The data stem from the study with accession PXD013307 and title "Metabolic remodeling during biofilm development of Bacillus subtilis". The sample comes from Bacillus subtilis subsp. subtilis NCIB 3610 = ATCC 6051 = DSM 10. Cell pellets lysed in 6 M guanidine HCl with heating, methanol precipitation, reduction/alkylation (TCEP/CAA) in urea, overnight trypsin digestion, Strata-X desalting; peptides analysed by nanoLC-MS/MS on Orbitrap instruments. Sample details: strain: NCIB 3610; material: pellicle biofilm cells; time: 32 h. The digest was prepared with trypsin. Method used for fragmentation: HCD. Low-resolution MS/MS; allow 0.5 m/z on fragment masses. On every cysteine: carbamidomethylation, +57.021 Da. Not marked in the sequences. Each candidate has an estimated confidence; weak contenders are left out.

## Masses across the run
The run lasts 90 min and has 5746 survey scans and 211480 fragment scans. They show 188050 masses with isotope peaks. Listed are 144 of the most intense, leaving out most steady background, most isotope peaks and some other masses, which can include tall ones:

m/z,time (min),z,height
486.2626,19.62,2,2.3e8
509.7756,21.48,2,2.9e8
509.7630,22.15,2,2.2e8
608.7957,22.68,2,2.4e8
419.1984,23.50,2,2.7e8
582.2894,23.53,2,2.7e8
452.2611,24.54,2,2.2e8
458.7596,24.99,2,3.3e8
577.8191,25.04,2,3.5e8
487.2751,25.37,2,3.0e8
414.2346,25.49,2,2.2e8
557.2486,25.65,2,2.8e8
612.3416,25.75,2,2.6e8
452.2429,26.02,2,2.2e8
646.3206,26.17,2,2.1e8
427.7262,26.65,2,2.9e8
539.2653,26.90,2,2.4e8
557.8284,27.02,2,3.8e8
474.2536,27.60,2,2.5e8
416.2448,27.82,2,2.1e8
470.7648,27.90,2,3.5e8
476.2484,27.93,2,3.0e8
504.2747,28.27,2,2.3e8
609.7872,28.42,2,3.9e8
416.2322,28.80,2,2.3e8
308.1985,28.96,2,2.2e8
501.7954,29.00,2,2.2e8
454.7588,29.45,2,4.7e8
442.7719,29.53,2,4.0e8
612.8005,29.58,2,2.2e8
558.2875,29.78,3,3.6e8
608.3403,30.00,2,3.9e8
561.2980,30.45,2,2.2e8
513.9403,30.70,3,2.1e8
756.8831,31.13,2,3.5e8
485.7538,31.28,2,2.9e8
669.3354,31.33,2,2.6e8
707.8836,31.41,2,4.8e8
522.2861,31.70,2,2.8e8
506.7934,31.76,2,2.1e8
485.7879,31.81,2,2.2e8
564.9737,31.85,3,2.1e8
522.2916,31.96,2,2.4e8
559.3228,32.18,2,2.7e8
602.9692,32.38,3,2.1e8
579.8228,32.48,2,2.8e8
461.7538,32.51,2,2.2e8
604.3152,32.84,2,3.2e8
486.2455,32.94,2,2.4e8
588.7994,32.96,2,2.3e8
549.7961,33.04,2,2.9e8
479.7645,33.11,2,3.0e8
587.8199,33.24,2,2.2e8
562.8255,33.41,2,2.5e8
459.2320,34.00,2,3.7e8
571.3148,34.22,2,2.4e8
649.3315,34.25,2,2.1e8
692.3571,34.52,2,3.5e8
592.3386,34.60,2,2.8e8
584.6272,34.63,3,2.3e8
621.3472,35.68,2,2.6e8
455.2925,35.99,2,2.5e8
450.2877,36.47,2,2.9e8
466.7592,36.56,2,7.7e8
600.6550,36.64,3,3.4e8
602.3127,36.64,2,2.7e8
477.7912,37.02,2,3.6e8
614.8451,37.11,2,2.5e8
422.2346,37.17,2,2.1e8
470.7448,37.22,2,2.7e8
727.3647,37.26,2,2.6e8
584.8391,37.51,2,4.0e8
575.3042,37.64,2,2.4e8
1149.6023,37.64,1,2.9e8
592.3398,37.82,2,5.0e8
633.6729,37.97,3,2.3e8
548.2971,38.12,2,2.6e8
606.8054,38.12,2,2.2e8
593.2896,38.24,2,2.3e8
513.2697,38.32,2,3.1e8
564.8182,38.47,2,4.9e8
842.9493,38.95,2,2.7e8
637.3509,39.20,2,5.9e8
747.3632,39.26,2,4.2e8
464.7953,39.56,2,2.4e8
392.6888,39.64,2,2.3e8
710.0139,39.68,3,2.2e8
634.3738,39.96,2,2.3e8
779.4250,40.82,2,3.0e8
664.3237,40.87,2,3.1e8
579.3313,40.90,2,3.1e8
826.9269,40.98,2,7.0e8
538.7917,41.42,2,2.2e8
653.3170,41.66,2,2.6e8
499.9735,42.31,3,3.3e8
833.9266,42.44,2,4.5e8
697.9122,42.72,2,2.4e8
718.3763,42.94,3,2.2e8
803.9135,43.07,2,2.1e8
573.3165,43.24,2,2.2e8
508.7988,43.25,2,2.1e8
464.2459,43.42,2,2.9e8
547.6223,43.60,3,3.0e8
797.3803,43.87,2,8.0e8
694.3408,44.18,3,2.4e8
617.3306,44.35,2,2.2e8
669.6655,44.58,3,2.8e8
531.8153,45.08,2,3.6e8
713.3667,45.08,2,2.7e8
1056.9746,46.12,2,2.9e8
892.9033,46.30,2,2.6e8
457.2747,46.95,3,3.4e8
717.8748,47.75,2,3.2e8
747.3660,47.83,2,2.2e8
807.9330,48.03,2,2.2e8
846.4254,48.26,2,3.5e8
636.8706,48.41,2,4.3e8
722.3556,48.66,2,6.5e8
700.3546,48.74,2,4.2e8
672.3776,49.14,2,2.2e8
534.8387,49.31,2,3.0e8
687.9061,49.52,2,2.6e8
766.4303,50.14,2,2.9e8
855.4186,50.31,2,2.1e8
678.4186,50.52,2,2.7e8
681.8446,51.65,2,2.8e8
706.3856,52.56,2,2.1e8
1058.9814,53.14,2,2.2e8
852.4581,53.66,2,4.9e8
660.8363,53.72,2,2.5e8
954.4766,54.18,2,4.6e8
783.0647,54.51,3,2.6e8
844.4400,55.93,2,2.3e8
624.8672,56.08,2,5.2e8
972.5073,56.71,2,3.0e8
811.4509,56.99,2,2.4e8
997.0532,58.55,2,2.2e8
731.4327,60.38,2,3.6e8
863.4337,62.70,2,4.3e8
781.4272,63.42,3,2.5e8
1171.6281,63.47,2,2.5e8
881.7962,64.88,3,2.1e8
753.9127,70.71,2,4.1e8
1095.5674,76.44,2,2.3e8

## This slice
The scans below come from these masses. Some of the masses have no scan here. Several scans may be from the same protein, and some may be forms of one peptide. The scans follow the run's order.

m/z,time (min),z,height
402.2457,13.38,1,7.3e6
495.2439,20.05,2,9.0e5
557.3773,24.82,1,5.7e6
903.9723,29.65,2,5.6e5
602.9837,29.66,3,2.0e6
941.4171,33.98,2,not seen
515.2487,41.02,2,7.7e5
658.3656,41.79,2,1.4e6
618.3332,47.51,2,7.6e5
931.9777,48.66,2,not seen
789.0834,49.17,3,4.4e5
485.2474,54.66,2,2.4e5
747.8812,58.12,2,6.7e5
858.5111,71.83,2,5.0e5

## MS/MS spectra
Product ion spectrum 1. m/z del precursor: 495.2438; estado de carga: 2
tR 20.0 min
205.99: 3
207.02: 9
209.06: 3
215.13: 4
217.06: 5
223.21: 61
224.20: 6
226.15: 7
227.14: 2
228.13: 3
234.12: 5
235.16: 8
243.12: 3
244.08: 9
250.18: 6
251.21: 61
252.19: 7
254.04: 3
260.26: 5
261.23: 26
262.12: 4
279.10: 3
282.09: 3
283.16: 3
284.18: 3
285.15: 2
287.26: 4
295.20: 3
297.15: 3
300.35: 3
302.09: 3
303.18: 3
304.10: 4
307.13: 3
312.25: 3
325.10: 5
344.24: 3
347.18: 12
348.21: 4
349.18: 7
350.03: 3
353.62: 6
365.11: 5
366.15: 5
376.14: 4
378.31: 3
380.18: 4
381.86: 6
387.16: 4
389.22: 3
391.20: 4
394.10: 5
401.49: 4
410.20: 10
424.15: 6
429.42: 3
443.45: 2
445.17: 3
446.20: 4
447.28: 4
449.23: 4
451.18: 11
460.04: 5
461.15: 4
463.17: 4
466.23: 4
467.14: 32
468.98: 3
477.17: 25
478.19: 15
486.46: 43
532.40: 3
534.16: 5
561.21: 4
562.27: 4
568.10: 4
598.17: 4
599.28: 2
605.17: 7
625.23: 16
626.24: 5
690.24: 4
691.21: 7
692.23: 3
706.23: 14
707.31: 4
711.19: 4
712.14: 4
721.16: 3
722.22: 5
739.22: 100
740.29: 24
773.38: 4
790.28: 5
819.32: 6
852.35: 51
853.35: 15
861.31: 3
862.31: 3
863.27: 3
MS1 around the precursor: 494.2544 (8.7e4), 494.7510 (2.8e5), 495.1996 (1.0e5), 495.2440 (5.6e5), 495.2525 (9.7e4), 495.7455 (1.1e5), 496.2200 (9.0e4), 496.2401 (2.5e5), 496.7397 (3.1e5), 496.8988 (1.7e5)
Top hit: HLNFSSER (confidence 0.99)
Protein: Uncharacterized protein YqhQ (yqhQ, P54515)
Ions assigned: y6 = 739.22, a2 = 223.21, b2 = 251.21, y7 = 852.35, precursor-H2O++ = 486.46, y6 M+1 = 740.29, y5 = 625.23, y4 = 478.19, y7 M+1 = 853.35, b3-H2O = 347.18, y6-NH3 = 722.22, b3 = 365.11, y5 M+1 = 626.24, y2 = 304.10, y3 = 391.20

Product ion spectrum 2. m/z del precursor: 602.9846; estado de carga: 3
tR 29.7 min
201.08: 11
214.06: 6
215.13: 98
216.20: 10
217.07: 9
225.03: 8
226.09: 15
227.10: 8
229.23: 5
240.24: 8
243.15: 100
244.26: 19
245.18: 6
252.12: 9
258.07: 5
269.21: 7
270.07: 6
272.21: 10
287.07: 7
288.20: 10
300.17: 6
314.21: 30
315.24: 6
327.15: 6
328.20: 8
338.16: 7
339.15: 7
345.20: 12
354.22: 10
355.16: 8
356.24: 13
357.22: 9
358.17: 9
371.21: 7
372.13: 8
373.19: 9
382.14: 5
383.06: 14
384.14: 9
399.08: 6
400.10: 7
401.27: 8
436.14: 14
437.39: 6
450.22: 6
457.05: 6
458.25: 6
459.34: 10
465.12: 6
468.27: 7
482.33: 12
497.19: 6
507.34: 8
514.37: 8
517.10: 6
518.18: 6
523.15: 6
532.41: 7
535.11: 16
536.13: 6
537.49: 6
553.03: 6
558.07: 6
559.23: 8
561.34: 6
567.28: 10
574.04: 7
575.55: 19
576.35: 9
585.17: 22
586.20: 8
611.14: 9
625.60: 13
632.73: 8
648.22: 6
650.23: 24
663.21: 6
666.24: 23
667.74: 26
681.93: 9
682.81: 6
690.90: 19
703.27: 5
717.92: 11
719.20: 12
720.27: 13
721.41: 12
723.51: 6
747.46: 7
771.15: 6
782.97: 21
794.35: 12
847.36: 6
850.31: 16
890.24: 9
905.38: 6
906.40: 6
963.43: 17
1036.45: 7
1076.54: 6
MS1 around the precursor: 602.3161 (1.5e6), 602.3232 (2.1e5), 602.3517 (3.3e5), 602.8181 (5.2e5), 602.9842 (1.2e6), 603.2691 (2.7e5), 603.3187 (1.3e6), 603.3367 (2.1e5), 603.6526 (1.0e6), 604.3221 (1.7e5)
Top hit: LEALSEQNQKPSHNVI (confidence 0.99)
Protein: Uncharacterized protein YqhQ (yqhQ, P54515)
Ions assigned: b2 = 243.15, a2 = 215.13, b3 = 314.21, y6 = 666.24, y14++ = 782.97, y12++ = 690.90, y7 = 794.35, y3 = 345.20, y4 = 482.33, b9++ = 507.34, b5 = 514.37, y3-NH3 = 328.20, y13++ = 747.46

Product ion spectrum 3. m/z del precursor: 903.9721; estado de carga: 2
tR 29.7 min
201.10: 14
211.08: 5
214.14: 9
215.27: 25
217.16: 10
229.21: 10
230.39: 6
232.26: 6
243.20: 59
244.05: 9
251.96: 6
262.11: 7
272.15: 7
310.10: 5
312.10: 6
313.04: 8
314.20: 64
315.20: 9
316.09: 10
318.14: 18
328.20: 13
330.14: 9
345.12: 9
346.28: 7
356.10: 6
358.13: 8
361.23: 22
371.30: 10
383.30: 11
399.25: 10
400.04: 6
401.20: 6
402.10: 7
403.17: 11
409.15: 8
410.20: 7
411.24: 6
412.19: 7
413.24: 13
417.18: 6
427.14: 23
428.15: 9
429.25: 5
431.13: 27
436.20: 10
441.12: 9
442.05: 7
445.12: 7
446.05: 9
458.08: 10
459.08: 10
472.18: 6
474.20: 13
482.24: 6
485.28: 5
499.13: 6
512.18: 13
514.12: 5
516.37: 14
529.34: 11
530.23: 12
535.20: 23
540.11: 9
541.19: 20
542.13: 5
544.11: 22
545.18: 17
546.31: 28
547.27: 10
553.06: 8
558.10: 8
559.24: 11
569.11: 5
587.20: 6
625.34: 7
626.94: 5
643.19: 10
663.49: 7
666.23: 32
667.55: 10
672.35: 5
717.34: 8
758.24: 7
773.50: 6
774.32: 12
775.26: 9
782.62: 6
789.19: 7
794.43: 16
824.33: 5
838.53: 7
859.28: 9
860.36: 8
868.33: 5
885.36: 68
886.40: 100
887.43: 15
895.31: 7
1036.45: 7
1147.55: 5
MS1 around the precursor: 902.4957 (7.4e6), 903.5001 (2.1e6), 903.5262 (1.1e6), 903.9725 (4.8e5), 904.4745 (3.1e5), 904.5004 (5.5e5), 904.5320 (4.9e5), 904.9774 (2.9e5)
The same neutral mass as scan 2, at another charge and at about the same time. Shared peaks include scan 2's b2, b3, b5, y3, y4, y6 and y7.
Top hit: LEALSEQNQKPSHNVI (confidence 0.99)
Protein: Uncharacterized protein YqhQ (yqhQ, P54515)
Ions assigned: b8 = 885.36, b3 = 314.20, b2 = 243.20, y6 = 666.23, a2 = 215.27, b4 = 427.14, y7 = 794.43, y3-NH3 = 328.20, b6 = 643.19, a4 = 399.25, y3 = 345.12, b4 M+1 = 428.15, b4-H2O = 409.15, y9 = 1036.45, b6-H2O = 625.34, y4 = 482.24, b5 = 514.12, y10-NH3 = 1147.55, b8-NH3 = 868.33

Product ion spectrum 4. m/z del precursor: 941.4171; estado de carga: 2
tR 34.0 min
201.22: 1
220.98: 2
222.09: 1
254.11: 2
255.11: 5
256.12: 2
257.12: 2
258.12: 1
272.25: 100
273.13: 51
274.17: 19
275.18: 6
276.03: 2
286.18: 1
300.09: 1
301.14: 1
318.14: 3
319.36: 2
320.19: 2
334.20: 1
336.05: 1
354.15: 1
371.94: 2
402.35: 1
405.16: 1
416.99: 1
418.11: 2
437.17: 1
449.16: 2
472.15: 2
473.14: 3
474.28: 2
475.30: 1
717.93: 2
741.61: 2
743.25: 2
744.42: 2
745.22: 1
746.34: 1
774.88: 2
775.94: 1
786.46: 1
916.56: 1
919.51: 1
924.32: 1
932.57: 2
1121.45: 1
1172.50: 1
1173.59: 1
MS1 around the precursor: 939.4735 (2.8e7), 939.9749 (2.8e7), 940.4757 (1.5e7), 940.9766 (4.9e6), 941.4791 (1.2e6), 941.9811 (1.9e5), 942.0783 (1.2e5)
Top hit: YGLDPSEDETLEQEEK (confidence 0.90)
Protein: Uncharacterized protein YqhQ (yqhQ, P54515)
Ions assigned: b7-H2O = 744.42, b4 = 449.16

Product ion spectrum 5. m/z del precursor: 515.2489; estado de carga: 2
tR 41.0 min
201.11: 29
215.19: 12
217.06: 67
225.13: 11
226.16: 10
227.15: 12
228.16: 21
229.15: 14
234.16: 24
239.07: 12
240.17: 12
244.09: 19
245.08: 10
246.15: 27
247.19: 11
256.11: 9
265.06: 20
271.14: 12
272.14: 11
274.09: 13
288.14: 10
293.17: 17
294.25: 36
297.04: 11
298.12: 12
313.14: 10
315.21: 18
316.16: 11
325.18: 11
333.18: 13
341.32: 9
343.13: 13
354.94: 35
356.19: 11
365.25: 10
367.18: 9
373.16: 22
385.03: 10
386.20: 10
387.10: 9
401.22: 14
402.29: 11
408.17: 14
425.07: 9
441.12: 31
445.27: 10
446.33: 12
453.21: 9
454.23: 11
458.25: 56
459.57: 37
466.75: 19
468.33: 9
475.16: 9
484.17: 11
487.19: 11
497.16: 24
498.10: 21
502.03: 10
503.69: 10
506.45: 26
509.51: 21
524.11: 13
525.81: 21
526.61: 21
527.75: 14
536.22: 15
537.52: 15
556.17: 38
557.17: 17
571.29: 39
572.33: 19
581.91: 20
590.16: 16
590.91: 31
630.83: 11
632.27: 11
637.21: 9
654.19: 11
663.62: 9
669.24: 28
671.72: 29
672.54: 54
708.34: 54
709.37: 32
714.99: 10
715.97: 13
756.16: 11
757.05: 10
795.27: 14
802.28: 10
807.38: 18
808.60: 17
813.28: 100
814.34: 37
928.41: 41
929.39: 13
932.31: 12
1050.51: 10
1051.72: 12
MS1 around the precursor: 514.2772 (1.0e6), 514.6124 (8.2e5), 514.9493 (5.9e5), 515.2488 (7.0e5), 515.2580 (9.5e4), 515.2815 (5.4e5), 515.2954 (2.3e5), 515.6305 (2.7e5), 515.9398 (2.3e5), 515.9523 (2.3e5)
Top hit: TDGSIDFFK (confidence 0.99)
Protein: Uncharacterized protein YqhQ (yqhQ, P54515)
Ions assigned: y7 = 813.28, b2 = 217.06, y8 = 928.41, y4 = 556.17, y7 M+1 = 814.34, y2 = 294.25, y3 = 441.12, y5 = 669.24, y4 M+1 = 557.17, y7-H2O = 795.27, b3 = 274.09, y8 M+1 = 929.39

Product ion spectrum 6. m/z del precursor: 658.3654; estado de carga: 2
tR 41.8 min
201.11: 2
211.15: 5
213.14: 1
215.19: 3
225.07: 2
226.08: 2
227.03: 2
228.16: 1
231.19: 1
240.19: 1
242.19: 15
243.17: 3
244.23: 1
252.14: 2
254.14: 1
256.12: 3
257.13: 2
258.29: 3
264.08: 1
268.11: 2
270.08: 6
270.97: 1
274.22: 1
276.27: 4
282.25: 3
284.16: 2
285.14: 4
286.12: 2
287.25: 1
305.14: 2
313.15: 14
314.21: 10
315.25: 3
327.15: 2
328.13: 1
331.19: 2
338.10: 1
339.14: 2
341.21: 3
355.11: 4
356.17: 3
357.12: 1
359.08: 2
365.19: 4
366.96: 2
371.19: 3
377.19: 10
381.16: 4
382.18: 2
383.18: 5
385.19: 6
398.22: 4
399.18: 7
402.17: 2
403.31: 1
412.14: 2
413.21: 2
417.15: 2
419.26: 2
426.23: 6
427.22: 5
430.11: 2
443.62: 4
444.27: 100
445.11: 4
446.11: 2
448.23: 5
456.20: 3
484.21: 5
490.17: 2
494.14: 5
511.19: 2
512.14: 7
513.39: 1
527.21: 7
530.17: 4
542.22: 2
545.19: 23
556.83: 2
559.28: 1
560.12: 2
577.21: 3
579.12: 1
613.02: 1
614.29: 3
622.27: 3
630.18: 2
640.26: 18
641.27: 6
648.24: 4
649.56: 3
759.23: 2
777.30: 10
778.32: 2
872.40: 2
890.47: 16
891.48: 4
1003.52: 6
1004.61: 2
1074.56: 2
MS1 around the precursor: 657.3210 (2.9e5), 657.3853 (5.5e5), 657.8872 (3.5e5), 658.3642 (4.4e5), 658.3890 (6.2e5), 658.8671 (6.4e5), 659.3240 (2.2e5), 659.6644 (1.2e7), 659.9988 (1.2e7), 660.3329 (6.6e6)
Top hit: GIAAIIEASANGTK (confidence 0.99)
Protein: Uncharacterized protein YqhQ (yqhQ, P54515)
Ions assigned: y9 = 890.47, b3 = 242.19, b4 = 313.15, y8 = 777.30, b5 = 426.23, y10 = 1003.52, y7 = 648.24, a4 = 285.14, a5 = 398.22, y9 M+1 = 891.48, y6 = 577.21, y8 M+1 = 778.32, y4 = 419.26, y10 M+1 = 1004.61

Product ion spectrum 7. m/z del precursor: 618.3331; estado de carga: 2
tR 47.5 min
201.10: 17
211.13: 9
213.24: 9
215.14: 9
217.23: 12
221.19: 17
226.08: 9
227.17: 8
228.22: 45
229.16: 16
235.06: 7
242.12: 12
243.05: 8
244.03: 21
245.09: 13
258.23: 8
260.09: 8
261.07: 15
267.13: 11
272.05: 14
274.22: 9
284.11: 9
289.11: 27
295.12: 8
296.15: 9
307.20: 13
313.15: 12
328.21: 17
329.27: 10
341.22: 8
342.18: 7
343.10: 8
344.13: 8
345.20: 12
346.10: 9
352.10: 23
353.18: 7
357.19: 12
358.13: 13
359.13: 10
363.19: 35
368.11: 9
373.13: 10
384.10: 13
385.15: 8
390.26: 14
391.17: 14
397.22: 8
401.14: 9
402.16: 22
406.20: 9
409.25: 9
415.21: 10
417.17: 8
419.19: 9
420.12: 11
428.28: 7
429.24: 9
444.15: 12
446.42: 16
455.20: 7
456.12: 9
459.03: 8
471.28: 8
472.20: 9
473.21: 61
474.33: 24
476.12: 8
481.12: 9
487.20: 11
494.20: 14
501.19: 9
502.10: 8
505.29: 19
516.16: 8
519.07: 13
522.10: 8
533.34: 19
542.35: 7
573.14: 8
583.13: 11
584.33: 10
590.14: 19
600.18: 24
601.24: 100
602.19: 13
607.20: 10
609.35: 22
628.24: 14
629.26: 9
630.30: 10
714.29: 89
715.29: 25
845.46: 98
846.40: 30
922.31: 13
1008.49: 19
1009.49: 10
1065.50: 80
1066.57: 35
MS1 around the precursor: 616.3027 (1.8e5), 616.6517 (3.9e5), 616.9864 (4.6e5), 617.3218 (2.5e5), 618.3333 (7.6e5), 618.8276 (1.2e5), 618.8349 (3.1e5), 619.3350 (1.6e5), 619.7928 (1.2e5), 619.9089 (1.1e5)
Top hit: GIGYMLQALNR (confidence 0.99)
Protein: Uncharacterized protein YfjM (yfjM, O31547)
Ions assigned: y5 = 601.24, y7 = 845.46, y6 = 714.29, y9 = 1065.50, y4 = 473.21, b3 = 228.22, a4 = 363.19, y9 M+1 = 1066.57, y7 M+1 = 846.40, y2 = 289.11, y6 M+1 = 715.29, y4 M+1 = 474.33, precursor-H2O++ = 609.35, y3 = 402.16, y9++ = 533.34, y8 = 1008.49, b4 = 391.17, y2-NH3 = 272.05, y5 M+1 = 602.19, b4-H2O = 373.13, y8 M+1 = 1009.49, b5 = 522.10, y4-H2O = 455.20

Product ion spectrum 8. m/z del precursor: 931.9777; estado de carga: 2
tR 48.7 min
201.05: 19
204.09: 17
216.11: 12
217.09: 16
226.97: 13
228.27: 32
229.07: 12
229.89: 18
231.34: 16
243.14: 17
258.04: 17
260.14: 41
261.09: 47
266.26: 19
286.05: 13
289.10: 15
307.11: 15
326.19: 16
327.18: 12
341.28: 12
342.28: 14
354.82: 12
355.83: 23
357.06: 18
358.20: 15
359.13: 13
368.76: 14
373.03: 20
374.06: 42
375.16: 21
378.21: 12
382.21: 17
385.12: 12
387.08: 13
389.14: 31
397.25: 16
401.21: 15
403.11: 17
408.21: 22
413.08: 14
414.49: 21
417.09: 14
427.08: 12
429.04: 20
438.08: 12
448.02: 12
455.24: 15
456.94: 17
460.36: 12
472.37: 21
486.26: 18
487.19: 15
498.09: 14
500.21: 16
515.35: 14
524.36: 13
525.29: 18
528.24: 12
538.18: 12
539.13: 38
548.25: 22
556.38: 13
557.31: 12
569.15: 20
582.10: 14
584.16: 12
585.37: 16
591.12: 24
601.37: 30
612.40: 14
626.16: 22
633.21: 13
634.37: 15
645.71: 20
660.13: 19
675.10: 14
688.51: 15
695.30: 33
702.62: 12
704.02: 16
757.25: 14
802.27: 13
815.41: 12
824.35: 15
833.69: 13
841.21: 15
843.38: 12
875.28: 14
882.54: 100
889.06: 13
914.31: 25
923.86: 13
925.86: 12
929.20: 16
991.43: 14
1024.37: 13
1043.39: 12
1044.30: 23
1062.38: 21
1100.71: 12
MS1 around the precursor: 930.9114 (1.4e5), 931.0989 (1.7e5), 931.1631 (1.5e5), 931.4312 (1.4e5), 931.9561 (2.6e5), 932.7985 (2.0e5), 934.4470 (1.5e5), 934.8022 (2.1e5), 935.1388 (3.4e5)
Top hit: VPPAYGGQAVVEGVMFGGK (confidence 0.99)
Protein: Uncharacterized protein YqhQ (yqhQ, P54515)
Ions assigned: y18++ = 882.54, y3 = 261.09, y5 = 539.13, y7 = 695.30, y4 = 408.21, a3 = 266.26, y2 = 204.09, y3-H2O = 243.14, b6 = 585.37, a5 = 500.21, y8 = 824.35, b5 = 528.24

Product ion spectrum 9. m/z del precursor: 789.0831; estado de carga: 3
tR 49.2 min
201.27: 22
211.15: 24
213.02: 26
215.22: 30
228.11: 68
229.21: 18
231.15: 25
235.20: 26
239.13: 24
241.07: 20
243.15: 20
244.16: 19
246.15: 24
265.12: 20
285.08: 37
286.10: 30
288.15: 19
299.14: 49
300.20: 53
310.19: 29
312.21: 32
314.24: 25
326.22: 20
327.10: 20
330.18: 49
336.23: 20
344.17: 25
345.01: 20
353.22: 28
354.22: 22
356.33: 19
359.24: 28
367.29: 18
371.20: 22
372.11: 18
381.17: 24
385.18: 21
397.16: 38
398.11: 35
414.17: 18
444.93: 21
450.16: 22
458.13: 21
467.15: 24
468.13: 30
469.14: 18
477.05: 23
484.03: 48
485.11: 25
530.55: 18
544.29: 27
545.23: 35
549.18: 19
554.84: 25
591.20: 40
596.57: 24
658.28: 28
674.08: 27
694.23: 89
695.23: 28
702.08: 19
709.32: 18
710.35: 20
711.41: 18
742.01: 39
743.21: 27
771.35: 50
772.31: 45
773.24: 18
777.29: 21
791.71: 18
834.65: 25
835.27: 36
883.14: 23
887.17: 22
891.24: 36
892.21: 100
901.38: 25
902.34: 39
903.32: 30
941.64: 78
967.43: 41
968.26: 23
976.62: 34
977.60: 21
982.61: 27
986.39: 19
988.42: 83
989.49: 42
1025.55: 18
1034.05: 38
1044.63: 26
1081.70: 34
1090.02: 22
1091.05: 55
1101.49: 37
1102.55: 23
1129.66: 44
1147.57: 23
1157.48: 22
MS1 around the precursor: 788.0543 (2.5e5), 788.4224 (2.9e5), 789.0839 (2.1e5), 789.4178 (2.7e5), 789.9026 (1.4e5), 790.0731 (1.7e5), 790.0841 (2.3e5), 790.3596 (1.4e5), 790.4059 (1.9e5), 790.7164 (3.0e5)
Top hit: SVLNAVIGEHQHISWPLSSYK (confidence 0.99)
Protein: Uncharacterized protein YfjM (yfjM, O31547)
Ions assigned: y6 = 694.23, b17++ = 941.64, b3 = 300.20, y5++ = 299.14, y4 = 484.03, y8 = 967.43, y12++ = 742.01, y3 = 397.16, y14++ = 835.27, y15++ = 891.24, y17++ = 976.62, y2 = 310.19, y6 M+1 = 695.23, y8 M+1 = 968.26, y19++ = 1090.02, b4 = 414.17

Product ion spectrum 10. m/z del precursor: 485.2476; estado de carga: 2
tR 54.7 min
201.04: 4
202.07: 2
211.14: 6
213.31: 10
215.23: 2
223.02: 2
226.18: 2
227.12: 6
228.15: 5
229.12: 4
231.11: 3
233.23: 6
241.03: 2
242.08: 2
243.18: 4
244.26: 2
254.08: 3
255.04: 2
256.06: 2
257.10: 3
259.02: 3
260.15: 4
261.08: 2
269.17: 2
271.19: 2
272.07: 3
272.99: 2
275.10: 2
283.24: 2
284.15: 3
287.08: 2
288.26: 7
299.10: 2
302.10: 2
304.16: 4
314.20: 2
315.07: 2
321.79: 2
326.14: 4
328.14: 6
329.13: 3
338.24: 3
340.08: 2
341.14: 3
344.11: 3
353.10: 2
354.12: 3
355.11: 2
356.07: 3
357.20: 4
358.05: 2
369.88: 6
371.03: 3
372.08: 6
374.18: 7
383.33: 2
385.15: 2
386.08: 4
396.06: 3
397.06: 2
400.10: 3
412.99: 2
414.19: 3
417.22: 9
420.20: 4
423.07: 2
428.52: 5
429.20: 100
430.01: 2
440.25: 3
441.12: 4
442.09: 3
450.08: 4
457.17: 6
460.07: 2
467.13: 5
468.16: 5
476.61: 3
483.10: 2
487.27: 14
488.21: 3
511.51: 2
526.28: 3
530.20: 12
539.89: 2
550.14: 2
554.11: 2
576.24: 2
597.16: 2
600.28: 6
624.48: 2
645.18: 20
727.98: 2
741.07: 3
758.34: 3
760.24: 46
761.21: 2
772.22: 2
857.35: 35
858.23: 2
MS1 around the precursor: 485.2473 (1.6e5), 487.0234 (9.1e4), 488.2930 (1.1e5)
Top hit: unassigned

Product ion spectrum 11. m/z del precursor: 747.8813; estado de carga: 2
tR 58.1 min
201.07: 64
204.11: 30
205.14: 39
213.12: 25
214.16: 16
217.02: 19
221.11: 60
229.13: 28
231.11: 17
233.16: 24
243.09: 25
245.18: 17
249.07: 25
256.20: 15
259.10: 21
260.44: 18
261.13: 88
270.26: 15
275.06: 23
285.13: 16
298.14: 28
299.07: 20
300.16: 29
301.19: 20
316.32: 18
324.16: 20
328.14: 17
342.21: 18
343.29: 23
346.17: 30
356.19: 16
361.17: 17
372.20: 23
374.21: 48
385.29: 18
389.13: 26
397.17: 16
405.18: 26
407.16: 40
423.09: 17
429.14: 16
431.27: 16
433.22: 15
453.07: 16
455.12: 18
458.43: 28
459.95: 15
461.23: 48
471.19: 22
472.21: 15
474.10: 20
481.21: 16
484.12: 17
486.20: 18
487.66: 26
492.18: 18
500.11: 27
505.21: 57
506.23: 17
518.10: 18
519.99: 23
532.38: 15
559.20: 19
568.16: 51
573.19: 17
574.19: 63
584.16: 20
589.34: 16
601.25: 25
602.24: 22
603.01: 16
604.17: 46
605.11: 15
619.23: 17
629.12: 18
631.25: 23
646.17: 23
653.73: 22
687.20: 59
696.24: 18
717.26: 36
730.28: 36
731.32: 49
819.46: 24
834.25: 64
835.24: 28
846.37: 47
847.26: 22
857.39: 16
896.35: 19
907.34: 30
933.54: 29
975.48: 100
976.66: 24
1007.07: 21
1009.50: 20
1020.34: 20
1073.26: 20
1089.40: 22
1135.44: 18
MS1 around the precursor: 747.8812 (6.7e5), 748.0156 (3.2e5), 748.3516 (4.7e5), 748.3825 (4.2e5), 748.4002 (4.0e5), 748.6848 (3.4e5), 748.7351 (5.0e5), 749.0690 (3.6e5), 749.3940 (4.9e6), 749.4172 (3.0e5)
Top hit: GFSDIEELVMLGGK (confidence 0.99)
Protein: Uncharacterized protein YfjM (yfjM, O31547)
Ions assigned: y9 = 975.48, y3 = 261.13, y5 = 505.21, y4 = 374.21, y8 = 846.37, y6 = 604.17, b4 = 407.16, b2 = 205.14, y7 = 717.26, y2 = 204.11, b4-H2O = 389.13, y3-H2O = 243.09, y9 M+1 = 976.66, b6-H2O = 631.25, y8 M+1 = 847.26, a5 = 492.18, y5 M+1 = 506.23, y4-H2O = 356.19, y6 M+1 = 605.11

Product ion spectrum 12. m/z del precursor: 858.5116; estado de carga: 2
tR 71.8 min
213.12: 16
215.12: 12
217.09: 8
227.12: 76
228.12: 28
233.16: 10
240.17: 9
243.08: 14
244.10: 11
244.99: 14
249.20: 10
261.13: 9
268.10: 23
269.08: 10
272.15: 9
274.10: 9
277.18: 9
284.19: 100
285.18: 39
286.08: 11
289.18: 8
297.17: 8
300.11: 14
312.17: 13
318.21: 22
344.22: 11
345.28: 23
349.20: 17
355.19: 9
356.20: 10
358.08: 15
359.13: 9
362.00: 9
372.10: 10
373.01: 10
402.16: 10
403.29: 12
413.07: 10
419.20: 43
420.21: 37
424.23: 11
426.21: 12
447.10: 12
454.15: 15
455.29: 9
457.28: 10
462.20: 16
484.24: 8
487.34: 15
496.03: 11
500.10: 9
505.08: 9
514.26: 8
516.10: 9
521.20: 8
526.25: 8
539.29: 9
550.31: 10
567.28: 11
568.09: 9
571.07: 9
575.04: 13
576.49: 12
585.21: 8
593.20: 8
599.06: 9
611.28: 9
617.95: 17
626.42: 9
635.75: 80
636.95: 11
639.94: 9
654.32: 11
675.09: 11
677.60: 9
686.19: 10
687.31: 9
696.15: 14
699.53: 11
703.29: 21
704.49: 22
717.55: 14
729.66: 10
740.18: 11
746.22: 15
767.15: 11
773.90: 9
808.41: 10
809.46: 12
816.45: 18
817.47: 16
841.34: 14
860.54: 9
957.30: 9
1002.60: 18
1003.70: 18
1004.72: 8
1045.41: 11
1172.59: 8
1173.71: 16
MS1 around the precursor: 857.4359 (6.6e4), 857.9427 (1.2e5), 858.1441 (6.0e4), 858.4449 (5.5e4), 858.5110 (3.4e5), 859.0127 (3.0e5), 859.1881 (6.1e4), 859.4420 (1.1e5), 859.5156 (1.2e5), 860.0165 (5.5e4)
Top hit: LLGYPGLWLQLLTTK (confidence 0.99)
Protein: Uncharacterized protein YqhQ (yqhQ, P54515)
Ions assigned: b3 = 284.19, y11++ = 635.75, b2 = 227.12, a4 = 419.20, y6 = 703.29, y8 = 1002.60, y7 = 816.45, y3 = 349.20, y4 = 462.20, y10 = 1172.59, b5-H2O = 526.25

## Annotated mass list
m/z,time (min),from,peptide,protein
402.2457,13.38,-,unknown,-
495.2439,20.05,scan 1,HLNFSSER,yqhQ
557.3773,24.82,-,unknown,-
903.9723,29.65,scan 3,LEALSEQNQKPSHNVI,yqhQ
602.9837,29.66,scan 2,LEALSEQNQKPSHNVI,yqhQ
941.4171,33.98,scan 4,YGLDPSEDETLEQEEK,yqhQ
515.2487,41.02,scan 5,TDGSIDFFK,yqhQ
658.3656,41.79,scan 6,GIAAIIEASANGTK,yqhQ
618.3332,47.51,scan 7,GIGYMLQALNR,yfjM
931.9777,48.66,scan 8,VPPAYGGQAVVEGVMFGGK,yqhQ
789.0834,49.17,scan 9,SVLNAVIGEHQHISWPLSSYK,yfjM
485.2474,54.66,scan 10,unknown,-
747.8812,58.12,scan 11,GFSDIEELVMLGGK,yfjM
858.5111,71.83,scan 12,LLGYPGLWLQLLTTK,yqhQ

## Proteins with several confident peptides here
- Scans 1, 2, 3, 4, 5, 6, 8 and 12: 7 peptides of Uncharacterized protein YqhQ (yqhQ, P54515). These scans cover residues 6-24, 34-42, 62-99, 269-283 and 303-318 of its 318 residues.
- Scans 7, 9 and 11: 3 peptides of Uncharacterized protein YfjM (yfjM, O31547). These scans cover residues 94-107 and 111-142 of its 150 residues.